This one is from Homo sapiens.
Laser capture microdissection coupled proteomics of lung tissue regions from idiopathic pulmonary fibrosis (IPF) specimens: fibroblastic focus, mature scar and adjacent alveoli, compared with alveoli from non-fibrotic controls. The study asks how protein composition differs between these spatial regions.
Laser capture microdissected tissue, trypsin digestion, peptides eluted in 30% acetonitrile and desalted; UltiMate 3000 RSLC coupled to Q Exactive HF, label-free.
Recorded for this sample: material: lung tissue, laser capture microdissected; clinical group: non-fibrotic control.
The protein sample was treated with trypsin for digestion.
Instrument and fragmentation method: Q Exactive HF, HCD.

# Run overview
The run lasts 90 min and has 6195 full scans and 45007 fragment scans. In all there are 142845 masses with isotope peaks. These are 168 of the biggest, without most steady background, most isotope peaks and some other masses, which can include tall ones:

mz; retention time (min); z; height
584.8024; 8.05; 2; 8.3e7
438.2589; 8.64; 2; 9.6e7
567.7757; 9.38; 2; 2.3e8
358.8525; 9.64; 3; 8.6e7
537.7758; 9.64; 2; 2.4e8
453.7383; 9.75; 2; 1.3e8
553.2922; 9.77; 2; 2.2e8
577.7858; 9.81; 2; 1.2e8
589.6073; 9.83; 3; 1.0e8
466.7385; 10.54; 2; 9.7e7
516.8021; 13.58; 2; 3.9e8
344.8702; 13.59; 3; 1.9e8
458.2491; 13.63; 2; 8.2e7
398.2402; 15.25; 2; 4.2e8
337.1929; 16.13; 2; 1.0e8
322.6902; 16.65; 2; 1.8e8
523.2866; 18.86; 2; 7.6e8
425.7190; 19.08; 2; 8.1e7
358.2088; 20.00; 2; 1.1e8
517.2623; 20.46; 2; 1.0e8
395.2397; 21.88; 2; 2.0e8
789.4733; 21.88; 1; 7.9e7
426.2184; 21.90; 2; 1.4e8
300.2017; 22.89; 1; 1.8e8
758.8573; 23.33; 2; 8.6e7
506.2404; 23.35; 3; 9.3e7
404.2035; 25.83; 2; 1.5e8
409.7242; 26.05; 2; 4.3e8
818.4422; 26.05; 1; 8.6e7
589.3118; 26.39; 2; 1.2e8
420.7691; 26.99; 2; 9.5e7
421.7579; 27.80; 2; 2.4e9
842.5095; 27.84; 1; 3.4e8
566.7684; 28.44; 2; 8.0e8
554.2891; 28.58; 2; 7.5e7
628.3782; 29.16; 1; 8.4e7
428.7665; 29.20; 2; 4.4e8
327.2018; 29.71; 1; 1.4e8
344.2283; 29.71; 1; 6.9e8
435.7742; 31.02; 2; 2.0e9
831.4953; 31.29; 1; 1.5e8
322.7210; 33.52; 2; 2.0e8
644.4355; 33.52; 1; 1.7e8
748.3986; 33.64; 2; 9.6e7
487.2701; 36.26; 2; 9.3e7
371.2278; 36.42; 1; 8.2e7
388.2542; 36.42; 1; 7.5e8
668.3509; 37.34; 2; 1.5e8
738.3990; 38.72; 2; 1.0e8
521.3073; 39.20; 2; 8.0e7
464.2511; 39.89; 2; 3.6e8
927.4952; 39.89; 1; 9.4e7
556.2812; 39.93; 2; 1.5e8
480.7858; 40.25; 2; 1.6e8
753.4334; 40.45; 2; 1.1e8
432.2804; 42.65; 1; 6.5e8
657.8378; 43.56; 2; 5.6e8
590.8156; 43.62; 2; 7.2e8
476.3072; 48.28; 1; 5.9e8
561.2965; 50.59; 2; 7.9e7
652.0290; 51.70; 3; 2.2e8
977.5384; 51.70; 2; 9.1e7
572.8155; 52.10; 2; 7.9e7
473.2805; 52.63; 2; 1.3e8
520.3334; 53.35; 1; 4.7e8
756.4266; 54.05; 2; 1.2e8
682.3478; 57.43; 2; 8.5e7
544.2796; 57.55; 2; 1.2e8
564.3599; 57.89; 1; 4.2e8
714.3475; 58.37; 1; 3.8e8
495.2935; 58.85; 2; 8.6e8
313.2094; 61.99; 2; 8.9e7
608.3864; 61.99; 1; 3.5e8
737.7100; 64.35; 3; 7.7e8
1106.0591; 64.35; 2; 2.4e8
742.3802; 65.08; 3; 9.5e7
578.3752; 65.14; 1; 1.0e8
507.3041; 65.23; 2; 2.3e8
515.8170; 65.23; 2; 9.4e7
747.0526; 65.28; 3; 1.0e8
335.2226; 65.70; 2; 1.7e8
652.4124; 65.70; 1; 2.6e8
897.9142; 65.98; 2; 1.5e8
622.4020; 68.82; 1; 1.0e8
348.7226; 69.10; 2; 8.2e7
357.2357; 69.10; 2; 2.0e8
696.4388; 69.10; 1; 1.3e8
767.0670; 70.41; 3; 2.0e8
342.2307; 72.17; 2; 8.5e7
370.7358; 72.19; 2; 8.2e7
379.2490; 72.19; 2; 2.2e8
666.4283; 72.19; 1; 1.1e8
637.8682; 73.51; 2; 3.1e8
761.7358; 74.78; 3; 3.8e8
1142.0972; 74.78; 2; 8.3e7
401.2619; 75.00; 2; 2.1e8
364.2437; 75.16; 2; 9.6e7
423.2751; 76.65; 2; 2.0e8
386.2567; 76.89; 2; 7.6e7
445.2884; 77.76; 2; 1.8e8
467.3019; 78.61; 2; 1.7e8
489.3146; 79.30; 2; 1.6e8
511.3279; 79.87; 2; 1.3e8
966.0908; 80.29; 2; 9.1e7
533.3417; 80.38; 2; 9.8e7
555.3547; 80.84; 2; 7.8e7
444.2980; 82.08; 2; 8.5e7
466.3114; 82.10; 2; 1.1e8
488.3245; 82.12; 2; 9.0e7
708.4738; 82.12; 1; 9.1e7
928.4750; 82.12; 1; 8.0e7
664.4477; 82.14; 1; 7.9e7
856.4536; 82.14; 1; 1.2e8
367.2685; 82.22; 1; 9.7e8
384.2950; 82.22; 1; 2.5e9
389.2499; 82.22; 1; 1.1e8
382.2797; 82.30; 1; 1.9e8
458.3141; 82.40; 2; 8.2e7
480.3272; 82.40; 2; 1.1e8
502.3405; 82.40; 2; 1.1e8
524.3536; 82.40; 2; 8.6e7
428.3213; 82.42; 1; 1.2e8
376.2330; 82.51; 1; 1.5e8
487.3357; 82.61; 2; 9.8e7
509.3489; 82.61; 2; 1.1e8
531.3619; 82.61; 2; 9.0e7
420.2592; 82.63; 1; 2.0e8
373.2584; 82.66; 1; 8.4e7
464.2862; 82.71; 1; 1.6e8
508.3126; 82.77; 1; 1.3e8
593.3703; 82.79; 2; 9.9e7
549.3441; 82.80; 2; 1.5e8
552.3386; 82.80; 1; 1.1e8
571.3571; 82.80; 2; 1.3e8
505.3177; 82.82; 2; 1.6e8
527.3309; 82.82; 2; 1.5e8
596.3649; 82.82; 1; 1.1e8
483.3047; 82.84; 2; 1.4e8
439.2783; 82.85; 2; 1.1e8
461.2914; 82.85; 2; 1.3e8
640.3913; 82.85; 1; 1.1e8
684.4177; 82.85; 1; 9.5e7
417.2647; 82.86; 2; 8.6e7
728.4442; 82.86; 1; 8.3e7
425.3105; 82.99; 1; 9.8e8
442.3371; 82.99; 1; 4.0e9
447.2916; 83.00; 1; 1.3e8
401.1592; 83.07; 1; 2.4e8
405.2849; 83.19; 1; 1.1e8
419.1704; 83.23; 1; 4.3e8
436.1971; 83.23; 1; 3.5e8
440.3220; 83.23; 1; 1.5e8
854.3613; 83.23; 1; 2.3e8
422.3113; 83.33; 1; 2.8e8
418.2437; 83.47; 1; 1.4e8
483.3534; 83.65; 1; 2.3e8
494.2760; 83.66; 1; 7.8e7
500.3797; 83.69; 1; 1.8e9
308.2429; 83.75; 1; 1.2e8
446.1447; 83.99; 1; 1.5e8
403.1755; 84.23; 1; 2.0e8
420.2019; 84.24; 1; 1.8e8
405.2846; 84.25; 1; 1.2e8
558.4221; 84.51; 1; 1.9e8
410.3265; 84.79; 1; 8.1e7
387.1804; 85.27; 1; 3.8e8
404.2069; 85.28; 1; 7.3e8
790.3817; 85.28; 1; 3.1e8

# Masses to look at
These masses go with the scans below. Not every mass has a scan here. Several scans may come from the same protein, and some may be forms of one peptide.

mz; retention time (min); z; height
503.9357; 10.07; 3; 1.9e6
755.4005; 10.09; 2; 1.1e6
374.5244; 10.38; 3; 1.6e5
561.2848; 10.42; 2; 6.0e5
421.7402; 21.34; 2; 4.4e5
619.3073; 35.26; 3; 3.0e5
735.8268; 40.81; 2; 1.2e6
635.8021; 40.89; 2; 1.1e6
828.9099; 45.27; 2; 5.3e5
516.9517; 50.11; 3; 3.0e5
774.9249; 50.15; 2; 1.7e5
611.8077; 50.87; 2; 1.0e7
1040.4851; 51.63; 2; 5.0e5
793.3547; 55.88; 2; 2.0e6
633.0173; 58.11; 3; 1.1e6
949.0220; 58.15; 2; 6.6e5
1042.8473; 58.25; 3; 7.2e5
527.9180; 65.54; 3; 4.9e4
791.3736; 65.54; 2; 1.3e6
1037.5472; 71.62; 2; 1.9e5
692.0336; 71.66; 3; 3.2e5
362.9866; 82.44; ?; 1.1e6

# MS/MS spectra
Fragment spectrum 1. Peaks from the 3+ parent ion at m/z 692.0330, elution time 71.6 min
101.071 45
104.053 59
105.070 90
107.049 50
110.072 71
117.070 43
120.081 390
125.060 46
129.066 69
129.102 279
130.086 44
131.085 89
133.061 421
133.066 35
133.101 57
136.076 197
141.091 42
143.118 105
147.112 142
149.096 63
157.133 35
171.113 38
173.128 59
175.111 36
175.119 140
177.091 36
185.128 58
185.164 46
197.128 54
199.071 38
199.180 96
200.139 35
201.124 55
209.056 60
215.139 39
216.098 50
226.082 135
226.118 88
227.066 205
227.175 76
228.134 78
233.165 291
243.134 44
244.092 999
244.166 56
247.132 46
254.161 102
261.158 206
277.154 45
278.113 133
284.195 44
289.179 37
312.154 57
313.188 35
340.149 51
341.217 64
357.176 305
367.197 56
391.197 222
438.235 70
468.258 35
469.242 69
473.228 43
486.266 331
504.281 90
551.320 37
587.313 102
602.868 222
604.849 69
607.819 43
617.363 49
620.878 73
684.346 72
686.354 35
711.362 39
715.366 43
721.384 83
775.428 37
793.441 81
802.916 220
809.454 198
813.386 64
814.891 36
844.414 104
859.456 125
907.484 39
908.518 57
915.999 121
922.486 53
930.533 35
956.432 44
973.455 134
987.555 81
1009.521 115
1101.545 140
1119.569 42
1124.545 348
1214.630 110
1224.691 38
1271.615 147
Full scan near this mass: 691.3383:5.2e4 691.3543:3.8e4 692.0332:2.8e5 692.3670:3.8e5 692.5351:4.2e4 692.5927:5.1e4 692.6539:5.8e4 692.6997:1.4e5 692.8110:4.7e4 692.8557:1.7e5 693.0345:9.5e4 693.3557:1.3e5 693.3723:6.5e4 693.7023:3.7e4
Top hit: DQLIYNLLKEEQTPQNK (99%)
Explained peaks: b2 244.092, y4 486.266, b3 357.176, y1-H2O 129.102, internal IYN 391.197, y13^2+ 802.916, y2 261.158, b2-NH3 227.066, Imm-Y 136.076, y1 147.112, y9 1101.545, b2-H2O 226.082, y8 973.455, y14^2+ 859.456, y15^2+ 915.999, y10 1214.630, y7 844.414, y5 587.313, internal LIYN 504.281, y12^2+ 721.384, y4-NH3 469.242, internal NLL 341.217, b3-NH3 340.149, a2 216.098, Imm-Q 101.071, y1-NH3 130.086, y8-NH3 956.432, y10^2+ 607.819, y6 715.366, b9^2+ 551.320, y4-H2O 468.258, p-NH3^3+ 686.354

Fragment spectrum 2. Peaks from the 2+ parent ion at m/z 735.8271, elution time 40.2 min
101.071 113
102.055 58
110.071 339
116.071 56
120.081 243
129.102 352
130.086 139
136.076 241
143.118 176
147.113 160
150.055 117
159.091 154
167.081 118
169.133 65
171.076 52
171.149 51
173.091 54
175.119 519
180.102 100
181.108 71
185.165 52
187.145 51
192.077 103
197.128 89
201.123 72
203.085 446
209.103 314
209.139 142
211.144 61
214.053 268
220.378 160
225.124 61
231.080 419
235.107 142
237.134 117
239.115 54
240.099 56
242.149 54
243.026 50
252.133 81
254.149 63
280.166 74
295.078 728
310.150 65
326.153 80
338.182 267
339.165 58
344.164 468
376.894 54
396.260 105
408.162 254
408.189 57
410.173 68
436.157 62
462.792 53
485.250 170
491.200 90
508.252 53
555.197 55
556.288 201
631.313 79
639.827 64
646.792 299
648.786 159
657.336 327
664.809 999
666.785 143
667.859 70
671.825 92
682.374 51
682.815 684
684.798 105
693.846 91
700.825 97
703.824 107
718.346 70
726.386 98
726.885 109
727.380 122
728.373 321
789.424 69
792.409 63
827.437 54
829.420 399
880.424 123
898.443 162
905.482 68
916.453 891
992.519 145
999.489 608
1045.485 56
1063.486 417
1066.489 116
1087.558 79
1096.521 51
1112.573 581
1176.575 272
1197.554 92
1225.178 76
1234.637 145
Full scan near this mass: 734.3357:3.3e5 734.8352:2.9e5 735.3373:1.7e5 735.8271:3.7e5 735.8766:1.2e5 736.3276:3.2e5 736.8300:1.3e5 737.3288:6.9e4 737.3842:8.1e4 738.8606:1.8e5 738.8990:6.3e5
Top hit: MM[Dioxidation]LM[Oxidation]STATAFYR (60%); M[Dioxidation]MLM[Oxidation]STATAFYR (30%)
Localization is not certain.
Explained peaks under the best match: y8 916.453, b2 295.078, y9-CH4SO 999.489, y10-CH4SO 1112.573, y1 175.119, y9 1063.486, y7 829.420, y5 657.336, y6 728.373, y10 1176.575, y2 338.182, b3 408.162, Imm-F 120.081, Imm-Y 136.076, y4 556.288, y3 485.250, y8-H2O 898.443, p-CH4SO^2+ 703.824, b4-CH4SO 491.200, y9-H2O 1045.485, b4 555.197

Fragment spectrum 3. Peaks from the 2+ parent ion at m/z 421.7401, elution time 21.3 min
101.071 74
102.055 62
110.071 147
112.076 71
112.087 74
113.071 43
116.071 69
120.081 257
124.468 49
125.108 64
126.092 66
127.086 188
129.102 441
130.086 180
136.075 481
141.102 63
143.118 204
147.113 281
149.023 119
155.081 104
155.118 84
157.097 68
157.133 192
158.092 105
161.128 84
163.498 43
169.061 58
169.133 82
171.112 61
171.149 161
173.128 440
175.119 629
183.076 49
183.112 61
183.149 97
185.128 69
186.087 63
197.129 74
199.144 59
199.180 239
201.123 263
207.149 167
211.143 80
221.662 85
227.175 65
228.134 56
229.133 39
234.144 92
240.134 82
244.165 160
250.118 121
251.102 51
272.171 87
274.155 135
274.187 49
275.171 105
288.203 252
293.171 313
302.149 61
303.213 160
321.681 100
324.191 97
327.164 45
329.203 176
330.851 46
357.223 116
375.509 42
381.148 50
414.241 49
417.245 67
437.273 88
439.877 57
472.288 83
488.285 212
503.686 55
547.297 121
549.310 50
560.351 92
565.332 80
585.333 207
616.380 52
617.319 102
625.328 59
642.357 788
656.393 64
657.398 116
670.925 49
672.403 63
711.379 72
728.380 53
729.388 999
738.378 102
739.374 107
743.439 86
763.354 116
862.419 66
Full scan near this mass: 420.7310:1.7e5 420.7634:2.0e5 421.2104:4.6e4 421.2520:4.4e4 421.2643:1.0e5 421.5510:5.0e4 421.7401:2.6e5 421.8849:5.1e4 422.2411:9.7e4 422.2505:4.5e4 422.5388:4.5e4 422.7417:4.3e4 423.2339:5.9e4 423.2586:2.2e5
Top hit: LSGPAELR (99%)
Explained peaks: y7 729.388, y6 642.357, y1 175.119, a2 173.128, y5^2+ 293.171, b2 201.123, y2 288.203, y4 488.285, y5 585.333, y1-NH3 158.092, y6^2+ 321.681, b3-H2O 240.134, Imm-R-NH3 112.087, y7-H2O 711.379, y3 417.245, Imm-E 102.055, b2-H2O 183.112, y6-NH3 625.328

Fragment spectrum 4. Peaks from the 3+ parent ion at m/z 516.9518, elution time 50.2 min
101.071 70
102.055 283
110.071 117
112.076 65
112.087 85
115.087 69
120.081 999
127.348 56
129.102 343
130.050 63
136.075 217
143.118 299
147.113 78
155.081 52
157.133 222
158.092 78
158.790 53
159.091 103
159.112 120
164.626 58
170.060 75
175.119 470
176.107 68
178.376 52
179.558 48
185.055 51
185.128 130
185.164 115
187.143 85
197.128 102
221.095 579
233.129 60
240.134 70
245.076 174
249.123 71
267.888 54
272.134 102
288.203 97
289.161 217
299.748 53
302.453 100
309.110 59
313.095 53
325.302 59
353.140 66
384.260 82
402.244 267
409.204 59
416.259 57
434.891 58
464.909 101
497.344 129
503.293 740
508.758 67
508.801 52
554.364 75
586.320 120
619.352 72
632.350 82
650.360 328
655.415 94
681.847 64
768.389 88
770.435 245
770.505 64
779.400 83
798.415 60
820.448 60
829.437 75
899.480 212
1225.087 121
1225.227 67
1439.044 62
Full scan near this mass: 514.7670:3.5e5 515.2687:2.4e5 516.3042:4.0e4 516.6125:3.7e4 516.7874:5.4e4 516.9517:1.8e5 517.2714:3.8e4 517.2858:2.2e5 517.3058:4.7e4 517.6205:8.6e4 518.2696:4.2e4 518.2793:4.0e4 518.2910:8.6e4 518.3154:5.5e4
Top hit: ALK[Methyl]GIGTDEFTLNR (85%)
Explained peaks: Imm-F 120.081, y4 503.293, y1 175.119, y5 650.360, Imm-E 102.055, y3 402.244, b8 770.435, a2 157.133, y2 289.161, b9 899.480, internal DE 245.076, b2 185.128, b5 497.344, y2-NH3 272.134, b7 655.415, Imm-R-NH3 112.087, y6 779.400, y5-H2O 632.350, b4 384.260, y1-NH3 158.092, b6 554.364, internal FT 249.123

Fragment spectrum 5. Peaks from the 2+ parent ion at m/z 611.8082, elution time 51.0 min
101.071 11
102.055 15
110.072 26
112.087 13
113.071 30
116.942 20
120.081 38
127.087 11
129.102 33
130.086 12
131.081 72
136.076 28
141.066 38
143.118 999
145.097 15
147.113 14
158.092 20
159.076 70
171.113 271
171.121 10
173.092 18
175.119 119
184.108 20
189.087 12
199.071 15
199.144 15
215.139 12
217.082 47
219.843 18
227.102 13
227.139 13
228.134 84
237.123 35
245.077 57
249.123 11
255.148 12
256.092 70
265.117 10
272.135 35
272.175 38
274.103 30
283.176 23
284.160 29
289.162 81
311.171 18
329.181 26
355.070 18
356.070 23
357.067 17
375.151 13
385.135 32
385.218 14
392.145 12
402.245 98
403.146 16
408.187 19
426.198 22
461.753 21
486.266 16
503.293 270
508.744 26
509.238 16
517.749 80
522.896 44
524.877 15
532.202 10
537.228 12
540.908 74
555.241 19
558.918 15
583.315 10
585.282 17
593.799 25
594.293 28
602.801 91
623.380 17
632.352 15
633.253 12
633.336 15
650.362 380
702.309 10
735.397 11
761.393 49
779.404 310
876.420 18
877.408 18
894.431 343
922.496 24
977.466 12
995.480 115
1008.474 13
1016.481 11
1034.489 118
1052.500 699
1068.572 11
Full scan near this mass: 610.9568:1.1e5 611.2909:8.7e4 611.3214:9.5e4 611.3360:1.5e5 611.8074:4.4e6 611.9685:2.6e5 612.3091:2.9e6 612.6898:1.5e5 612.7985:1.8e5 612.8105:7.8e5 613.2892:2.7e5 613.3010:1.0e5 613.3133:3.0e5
Relative to scan 4, the neutral mass is about 326.23 Da lighter. Shared peaks include scan 4's y1, y2, y3, y4, y5 and y6. Moved by the same mass: scan 4's b5 to 171.113 (b2 here), b6 to 228.134 (b3 here), b7 to 329.181 (b4 here).
Top hit: GIGTDEFTLNR (99%)
Explained peaks: a2 143.118, y9 1052.500, y5 650.362, y7 894.431, y6 779.404, b2 171.113, y4 503.293, y1 175.119, y9-H2O 1034.489, y8 995.480, y3 402.245, p-H2O^2+ 602.801, b3 228.134, y2 289.162, y9-H2O^2+ 517.749, internal GT-CO 131.081, internal GTD-H2O 256.092, internal GT 159.076, internal DE 245.077, y6-H2O 761.393, internal TD 217.082, internal GT-H2O 141.066, Imm-F 120.081, y2-NH3 272.135, internal GTD 274.103, b4 329.181, b5-H2O 426.198, y1-NH3 158.092, b6-H2O 555.241, b4-H2O 311.171, y7-H2O 876.420, y7-NH3 877.408, internal GTDE 403.146, y4-NH3 486.266, Imm-E 102.055, y5-H2O 632.352, y5-NH3 633.336, internal TD-H2O 199.071, y3-NH3 385.218, Imm-R-NH3 112.087, internal DEF 392.145, internal TL 215.139, internal TD-CO 189.087, y8-H2O 977.466, internal FT 249.123, b7-H2O 702.309

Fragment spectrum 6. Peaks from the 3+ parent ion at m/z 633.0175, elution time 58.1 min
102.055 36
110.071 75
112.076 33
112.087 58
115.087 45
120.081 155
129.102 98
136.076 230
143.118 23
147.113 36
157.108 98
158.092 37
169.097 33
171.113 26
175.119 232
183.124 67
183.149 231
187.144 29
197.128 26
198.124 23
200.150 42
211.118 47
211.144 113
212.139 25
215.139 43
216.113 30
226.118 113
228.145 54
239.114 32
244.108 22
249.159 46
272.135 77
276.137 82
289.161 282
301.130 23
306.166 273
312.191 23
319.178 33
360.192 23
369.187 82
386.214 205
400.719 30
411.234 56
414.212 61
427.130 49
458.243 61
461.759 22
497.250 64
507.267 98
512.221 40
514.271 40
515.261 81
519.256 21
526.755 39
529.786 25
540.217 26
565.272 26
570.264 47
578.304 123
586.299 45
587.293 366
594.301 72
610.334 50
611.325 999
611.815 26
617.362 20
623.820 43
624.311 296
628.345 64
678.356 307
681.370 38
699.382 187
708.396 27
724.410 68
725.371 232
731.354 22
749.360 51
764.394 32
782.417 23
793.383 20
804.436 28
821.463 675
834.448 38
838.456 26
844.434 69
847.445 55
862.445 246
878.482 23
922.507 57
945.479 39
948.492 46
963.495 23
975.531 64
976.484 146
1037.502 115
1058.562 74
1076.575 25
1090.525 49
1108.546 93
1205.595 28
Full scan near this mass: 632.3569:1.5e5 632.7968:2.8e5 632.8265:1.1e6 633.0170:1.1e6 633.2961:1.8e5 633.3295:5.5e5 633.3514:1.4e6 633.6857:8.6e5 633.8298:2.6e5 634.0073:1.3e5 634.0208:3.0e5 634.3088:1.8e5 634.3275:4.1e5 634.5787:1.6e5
Top hit: IYHTIAYLTPLPQPNR (99%)
Explained peaks: y5 611.325, y7 821.463, y2 289.161, y5^2+ 306.166, b7 862.445, y1 175.119, internal PL-CO 183.149, Imm-Y 136.076, y3 386.214, b6 699.382, internal PQ 226.118, internal PL 211.144, y1-H2O 157.108, y3-NH3 369.187, b4 515.261, y2-NH3 272.135, Imm-H 110.071, b9-H2O 1058.562, y5-NH3 594.301, b7-H2O 844.434, y6 724.410, b5 628.345, b4-H2O 497.250, b8 975.531, b3 414.212, Imm-R-NH3 112.087, y8 922.507, y7^2+ 411.234, b5-H2O 610.334, internal HT-CO 211.118, a2 249.159, internal TI 215.139, y4 514.271, a7 834.448, b6-H2O 681.370, y1-NH3 158.092, internal HT 239.114, internal TI-CO 187.144, y7-NH3 804.436, internal TI-H2O 197.128, b9 1076.575, b9-H2O^2+ 529.786, internal LTP 312.191, internal PQ-CO 198.124, internal YH 301.130, y8^2+ 461.759
Probably co-isolated: RAPFDLFENR, 2+, precursor 632.83. Ions: b2 228.145, y4 565.272, b5 587.293, y5 678.356, y6 793.383, b7 847.445, b8 976.484, y8 1037.502, b9 1090.525, y9 1108.546

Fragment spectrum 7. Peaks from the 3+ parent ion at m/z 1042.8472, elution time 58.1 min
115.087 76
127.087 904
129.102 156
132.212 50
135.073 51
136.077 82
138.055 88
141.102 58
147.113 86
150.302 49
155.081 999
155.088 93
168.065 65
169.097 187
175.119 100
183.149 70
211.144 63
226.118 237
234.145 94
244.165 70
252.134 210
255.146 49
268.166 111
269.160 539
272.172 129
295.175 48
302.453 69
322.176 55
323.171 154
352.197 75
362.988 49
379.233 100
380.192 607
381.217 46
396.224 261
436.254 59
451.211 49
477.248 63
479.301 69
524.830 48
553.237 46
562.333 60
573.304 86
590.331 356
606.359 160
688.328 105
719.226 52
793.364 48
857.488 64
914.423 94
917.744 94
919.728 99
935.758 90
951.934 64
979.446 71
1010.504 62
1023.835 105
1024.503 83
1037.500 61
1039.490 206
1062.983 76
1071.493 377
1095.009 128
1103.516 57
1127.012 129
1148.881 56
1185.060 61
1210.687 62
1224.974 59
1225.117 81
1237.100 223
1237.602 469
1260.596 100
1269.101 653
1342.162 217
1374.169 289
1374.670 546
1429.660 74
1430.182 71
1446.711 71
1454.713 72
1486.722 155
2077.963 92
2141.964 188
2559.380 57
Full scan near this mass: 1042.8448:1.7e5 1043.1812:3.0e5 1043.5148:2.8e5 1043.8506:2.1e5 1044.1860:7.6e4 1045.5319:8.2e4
Top hit: GPPQPLPAVQPSGPINM[Oxidation]EETRPEGSYFSK (99%)
Explained peaks: b2 155.081, a2 127.087, y23^2+ 1269.101, b4 380.192, y25^2+ isotope 1374.670, y23-CH4SO^2+ isotope 1237.602, y19^2+ 1071.493, b6 590.331, y25^2+ 1374.169, internal PAVQ 396.224, internal PQ 226.118, y23-CH4SO^2+ 1237.100, y25-CH4SO^2+ 1342.162, b3 252.134, y19-CH4SO^2+ 1039.490, y19 2141.964, internal PA 169.097, internal PLPAVQ 606.359, y1-H2O 129.102, y27^2+ 1486.722, internal PPQ 323.171, y20-NH3^2+ 1127.012, internal PAV 268.166, y28^3+ 1023.835, y6 688.328, internal PLPA 379.233, y23-NH3^2+ 1260.596, y2 234.145, y8 914.423, b6-NH3 573.304, y1 147.113, Imm-Y 136.077, y19-NH3^2+ 1062.983, a4 352.197, y12 1429.660, y17^2+ 979.446, internal PL-CO 183.149, b9 857.488, b5 477.248, internal PL 211.144, y21^2+ 1185.060, a6 562.333, internal PQPL 436.254, internal PA-CO 141.102, y3 381.217

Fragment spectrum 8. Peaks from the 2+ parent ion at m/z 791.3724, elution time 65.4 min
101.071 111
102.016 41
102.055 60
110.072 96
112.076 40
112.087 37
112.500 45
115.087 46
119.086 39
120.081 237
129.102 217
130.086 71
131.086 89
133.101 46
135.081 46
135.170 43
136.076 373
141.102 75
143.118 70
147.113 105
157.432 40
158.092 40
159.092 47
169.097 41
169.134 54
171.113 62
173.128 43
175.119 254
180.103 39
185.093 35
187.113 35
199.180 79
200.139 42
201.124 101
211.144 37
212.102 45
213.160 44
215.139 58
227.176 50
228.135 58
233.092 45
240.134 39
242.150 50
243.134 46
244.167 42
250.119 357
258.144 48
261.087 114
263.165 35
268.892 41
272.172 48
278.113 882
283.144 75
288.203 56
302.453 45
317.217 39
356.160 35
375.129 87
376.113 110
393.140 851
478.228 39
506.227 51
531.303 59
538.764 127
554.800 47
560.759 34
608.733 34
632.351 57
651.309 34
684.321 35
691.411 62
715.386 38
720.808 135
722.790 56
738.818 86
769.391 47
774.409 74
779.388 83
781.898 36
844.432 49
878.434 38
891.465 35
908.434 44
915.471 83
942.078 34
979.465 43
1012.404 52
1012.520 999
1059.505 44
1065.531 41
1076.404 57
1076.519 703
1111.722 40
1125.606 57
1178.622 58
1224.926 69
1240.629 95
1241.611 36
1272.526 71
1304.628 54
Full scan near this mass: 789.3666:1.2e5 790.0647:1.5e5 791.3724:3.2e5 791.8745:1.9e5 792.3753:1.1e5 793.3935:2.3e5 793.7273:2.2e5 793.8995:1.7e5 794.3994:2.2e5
Top hit: NYDIPAEM[Oxidation]TGLWR (98%)
Explained peaks: y9-CH4SO 1012.520, b2 278.113, b3 393.140, y9 1076.519, Imm-Y 136.076, a2 250.119, y1 175.119, y9^2+ 538.764, b2-NH3 261.087, b3-NH3 376.113, y11-CH4SO 1240.629, b3-H2O 375.129, y8-CH4SO 915.471, y6 779.388, internal PA-CO 141.102, internal GL-CO 143.118, internal GL 171.113, Imm-E 102.055, y4 531.303, y5 632.351, y10-CH4SO 1125.606, y11 1304.628, b4 506.227, y7-CH4SO 844.432, Imm-W 159.092, y7 908.434, y8 979.465, internal PA 169.097, y1-NH3 158.092, a4 478.228, y6-CH4SO 715.386, internal IP 211.144, Imm-R-NH3 112.087

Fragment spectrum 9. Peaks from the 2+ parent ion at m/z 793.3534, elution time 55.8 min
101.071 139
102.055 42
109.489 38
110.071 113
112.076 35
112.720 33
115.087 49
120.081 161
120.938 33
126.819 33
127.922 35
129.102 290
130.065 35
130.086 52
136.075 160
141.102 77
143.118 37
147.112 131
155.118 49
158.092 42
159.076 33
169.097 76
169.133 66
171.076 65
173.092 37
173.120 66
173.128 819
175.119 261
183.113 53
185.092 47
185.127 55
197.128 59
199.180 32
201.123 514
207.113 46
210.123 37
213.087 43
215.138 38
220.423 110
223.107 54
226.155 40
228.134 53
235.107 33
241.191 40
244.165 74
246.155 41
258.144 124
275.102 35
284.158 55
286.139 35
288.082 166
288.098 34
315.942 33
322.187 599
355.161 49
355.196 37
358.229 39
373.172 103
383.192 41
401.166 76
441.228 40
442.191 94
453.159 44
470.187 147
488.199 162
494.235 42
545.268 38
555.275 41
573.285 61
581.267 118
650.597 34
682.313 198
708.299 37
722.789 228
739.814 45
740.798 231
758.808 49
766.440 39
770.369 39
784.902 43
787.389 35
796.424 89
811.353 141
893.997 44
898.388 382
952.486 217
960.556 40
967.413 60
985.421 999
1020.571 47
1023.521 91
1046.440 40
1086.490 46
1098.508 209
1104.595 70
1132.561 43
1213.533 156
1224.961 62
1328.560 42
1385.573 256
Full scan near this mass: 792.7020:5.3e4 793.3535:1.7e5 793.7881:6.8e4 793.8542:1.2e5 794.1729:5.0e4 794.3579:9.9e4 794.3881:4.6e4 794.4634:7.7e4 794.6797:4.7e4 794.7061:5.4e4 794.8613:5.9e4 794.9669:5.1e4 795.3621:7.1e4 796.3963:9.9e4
Top hit: SLGDDISSETSGDFR (99%)
Explained peaks: y9 985.421, a2 173.128, y2 322.187, b2 201.123, y8 898.388, y1 175.119, y13 1385.573, y10 1098.508, y6 682.313, internal GDD 288.082, b5 488.199, Imm-F 120.081, y11 1213.533, b5-H2O 470.187, y7 811.353, b3 258.144, y5 581.267, b4 373.172, internal LGDD 401.166, y9-H2O 967.413, b2-H2O 183.113, b4-H2O 355.161, y1-NH3 158.092, y12 1328.560, Imm-E 102.055, y4 494.235, internal LGD 286.139

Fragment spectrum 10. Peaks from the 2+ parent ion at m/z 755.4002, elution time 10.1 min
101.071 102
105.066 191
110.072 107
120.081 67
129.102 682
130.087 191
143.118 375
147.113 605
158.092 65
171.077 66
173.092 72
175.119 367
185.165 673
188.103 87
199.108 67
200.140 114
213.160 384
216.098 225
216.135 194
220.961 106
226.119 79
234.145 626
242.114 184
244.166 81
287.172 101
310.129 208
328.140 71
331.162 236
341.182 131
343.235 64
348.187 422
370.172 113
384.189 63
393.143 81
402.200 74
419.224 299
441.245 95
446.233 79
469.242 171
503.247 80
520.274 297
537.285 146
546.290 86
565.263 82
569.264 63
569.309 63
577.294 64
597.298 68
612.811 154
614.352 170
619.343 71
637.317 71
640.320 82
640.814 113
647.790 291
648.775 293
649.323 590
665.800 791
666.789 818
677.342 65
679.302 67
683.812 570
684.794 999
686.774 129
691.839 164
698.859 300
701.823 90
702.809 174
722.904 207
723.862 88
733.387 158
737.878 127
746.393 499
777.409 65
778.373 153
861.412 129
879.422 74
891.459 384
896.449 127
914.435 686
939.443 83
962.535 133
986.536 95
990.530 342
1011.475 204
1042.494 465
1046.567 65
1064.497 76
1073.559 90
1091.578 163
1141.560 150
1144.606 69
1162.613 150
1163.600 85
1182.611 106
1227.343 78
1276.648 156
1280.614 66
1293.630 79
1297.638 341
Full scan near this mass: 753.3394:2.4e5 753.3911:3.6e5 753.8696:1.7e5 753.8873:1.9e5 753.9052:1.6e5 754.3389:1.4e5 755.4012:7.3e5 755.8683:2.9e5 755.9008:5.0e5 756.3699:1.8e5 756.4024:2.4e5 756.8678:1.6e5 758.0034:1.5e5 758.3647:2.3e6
Top hit: IVSGK[Methyl]DYNVTANSK (90%)
Explained peaks: y1-H2O 129.102, a2 185.165, y2 234.145, y1 147.113, y12^2+ 649.323, p-H2O^2+ 746.393, y3 348.187, b2 213.160, b8 891.459, b9 990.530, y12 1297.638, y13^2+ 698.859, y4 419.224, y5 520.274, y3-NH3 331.162, y9 1011.475, y2-H2O 216.135, y1-NH3 130.087, b6 614.352, b10 1091.578, y7 733.387, b12 1276.648, b11 1162.613, b10-H2O^2+ 537.285, a9 962.535, y8 896.449, internal GK[Methyl] 200.140, y12-NH3^2+ 640.814, internal SGK[Methyl] 287.172, b10-H2O 1073.559, b10^2+ 546.290, y12-H2O^2+ 640.320, internal DYN 393.143, y5-NH3 503.247, b8^2+ 446.233, y4-NH3 402.200, y8-NH3 879.422, internal TA 173.092, y6 619.343, b11-H2O 1144.606, y11-NH3^2+ 597.298, y12-NH3 1280.614, b7 777.409, y10^2+ 577.294

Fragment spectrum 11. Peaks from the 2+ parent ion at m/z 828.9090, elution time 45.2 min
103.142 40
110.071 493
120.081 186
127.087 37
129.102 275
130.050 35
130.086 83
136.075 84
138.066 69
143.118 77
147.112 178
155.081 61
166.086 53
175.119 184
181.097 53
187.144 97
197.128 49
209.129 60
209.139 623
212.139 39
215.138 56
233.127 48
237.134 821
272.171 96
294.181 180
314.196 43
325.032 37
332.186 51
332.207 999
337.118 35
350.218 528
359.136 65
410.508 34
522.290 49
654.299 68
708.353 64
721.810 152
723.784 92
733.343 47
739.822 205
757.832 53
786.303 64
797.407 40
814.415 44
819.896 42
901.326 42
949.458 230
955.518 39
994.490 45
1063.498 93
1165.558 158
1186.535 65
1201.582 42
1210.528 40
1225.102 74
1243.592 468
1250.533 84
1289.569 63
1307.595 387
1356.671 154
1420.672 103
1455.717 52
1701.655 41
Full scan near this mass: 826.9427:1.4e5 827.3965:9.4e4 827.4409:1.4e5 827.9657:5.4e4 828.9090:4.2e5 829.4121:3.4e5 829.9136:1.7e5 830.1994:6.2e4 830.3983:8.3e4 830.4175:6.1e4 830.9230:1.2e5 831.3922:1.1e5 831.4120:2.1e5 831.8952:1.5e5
Top hit: HVIPM[Oxidation]NPNTDDLFK (99%)
Explained peaks: b3-H2O 332.207, b2 237.134, a2 209.139, b3 350.218, Imm-H 110.071, y11-CH4SO 1243.592, y11 1307.595, y1-H2O 129.102, y8 949.458, Imm-F 120.081, y2 294.181, y1 147.112, y12-CH4SO 1356.671, y12 1420.672, y9 1063.498, b11 1250.533, y1-NH3 130.086, y11^2+ 654.299, internal PM[Oxidation]N 359.136, b6 708.353, y11-H2O 1289.569, y4 522.290, p-H2O^2+ 819.896, y10 1210.528

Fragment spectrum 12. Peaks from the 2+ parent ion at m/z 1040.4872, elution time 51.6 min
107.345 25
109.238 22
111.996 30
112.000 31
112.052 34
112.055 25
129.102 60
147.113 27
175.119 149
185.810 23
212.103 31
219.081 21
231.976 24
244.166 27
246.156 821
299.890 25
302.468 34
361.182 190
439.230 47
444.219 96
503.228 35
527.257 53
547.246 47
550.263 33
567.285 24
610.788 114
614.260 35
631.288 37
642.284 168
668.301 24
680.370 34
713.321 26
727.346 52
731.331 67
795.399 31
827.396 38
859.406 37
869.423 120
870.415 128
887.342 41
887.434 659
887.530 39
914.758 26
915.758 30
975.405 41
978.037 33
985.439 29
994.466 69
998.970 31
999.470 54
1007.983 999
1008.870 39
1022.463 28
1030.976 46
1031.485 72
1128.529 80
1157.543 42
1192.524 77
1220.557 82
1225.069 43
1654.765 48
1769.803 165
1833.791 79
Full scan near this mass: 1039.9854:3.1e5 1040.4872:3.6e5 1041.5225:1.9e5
Top hit: AM[Oxidation]GNLQIDFADPSRADDAR at M+1 (99%)
Explained peaks: p-CH4SO^2+ 1007.983, y2 246.156, y8 887.434, y3 361.182, internal PSRADD 642.284, b17-CH4SO 1769.803, y1 175.119, y8-NH3 870.415, y8-H2O 869.423, y11^2+ 610.788, y11 1220.557, b11-CH4SO 1128.529, b17 1833.791, b11 1192.524, p-H2O^2+ isotope 1031.485, internal PSRAD 527.257, b7-NH3 727.346, b5-CH4SO 439.230, y5 547.246, p-H2O^2+ 1030.976, b6 631.288, b8 859.406, b6-NH3 614.260, b5 503.228, b7-CH4SO 680.370, b8-CH4SO 795.399, b3-CH4SO 212.103, y9-NH3 985.439, b6-CH4SO 567.285, y12^2+ 668.301, b2 219.081

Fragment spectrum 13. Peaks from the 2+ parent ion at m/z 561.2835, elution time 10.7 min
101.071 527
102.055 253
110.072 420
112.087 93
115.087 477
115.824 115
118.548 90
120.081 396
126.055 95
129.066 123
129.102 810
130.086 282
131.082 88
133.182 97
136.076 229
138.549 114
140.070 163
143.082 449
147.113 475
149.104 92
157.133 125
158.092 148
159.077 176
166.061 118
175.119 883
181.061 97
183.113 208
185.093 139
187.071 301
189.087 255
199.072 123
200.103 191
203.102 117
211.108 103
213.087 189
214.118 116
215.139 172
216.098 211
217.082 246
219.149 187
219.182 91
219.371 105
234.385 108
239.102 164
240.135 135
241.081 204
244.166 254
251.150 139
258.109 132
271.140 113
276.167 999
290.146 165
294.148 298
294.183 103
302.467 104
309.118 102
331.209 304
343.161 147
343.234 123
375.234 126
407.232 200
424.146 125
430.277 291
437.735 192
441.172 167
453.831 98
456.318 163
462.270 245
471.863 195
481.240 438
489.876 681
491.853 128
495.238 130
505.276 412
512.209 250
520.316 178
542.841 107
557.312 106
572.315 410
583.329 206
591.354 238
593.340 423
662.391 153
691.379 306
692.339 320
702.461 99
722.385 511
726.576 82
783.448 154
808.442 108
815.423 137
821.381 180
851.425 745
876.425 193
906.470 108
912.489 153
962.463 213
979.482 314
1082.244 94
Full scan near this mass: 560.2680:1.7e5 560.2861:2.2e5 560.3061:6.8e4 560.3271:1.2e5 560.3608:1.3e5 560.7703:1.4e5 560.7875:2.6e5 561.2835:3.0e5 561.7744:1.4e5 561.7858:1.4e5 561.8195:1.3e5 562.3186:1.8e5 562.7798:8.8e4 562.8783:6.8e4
Top hit: AAQEEYVK[Formyl]R (90%)
Explained peaks: y1 175.119, y6 851.425, Imm-Q 101.071, y5 722.385, a2 115.087, b2 143.082, y7-H2O^2+ 481.240, y4 593.340, y7 979.482, y2 331.209, y3 430.277, Imm-E 102.055, Imm-Y 136.076, y7-NH3 962.463, y1-NH3 158.092, b3 271.140, Imm-R-NH3 112.087

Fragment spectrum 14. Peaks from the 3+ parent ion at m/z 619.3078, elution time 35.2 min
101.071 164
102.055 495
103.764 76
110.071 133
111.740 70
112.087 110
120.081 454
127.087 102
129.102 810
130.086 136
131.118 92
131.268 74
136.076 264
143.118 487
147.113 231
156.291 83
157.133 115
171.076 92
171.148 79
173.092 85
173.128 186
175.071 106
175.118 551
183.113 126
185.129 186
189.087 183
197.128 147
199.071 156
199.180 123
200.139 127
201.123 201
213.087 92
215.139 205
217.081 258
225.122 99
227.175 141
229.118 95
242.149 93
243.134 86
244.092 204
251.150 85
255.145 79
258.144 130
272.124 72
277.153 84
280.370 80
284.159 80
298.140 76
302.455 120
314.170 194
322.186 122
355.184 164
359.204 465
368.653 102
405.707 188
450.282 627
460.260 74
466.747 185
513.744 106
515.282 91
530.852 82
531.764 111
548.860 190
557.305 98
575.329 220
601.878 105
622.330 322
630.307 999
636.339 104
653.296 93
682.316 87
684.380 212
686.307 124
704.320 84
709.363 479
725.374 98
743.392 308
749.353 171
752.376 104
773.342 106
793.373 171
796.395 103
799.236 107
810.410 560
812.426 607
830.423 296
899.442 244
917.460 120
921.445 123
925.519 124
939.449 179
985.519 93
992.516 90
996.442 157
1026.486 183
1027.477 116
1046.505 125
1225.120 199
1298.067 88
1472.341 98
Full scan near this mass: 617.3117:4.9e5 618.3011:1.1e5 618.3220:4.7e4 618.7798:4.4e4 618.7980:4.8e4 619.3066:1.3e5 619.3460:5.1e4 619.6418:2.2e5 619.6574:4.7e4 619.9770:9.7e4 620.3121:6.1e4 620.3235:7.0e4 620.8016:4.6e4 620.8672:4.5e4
Top hit: not identified

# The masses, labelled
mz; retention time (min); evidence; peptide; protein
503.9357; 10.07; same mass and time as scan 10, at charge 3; IVSGK[Methyl]DYNVTANSK; LDHA
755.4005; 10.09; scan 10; IVSGK[Methyl]DYNVTANSK; LDHA
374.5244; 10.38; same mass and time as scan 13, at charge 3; AAQEEYVK[Formyl]R; ALDOA
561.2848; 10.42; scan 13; AAQEEYVK[Formyl]R; ALDOA
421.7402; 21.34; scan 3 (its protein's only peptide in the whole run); LSGPAELR; MIA2 (or a close relative) (rests on one peptide)
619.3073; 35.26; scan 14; unknown; -
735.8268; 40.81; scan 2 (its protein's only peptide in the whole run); MM[Dioxidation]LM[Oxidation]STATAFYR (site uncertain); MGST1 (rests on one peptide)
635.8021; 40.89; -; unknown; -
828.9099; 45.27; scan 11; HVIPM[Oxidation]NPNTDDLFK; PLS3
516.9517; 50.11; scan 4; ALK[Methyl]GIGTDEFTLNR; ANXA3
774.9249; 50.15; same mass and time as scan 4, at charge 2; ALK[Methyl]GIGTDEFTLNR; ANXA3
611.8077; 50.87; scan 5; GIGTDEFTLNR; ANXA3
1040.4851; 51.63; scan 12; AM[Oxidation]GNLQIDFADPSRADDAR at M+1; GNAI2
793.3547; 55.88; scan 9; SLGDDISSETSGDFR; ANXA3
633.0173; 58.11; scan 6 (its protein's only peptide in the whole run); IYHTIAYLTPLPQPNR; MGST1 (rests on one peptide)
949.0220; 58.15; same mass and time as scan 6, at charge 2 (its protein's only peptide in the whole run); IYHTIAYLTPLPQPNR; MGST1 (rests on one peptide)
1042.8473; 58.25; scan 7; GPPQPLPAVQPSGPINM[Oxidation]EETRPEGSYFSK; PALM2AKAP2
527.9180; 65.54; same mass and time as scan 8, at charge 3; NYDIPAEM[Oxidation]TGLWR; CLIC5
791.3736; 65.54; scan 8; NYDIPAEM[Oxidation]TGLWR; CLIC5
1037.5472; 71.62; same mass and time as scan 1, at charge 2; DQLIYNLLKEEQTPQNK; LDHA
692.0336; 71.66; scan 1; DQLIYNLLKEEQTPQNK; LDHA
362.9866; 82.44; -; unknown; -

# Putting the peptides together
- Scans 1 and 10: 2 peptides of L-lactate dehydrogenase A chain (LDHA, P00338). These scans cover residues 6-22 and 77-90 of its 332 residues.
- Scans 2 and 6: 2 peptides of Microsomal glutathione S-transferase 1 (MGST1, P10620). These scans cover residues 27-38 and 115-130 of its 155 residues.
- Scans 4, 5 and 9: 3 peptides of Annexin A3 (ANXA3, P12429). These scans cover residues 139-153 and 261-274 of its 323 residues.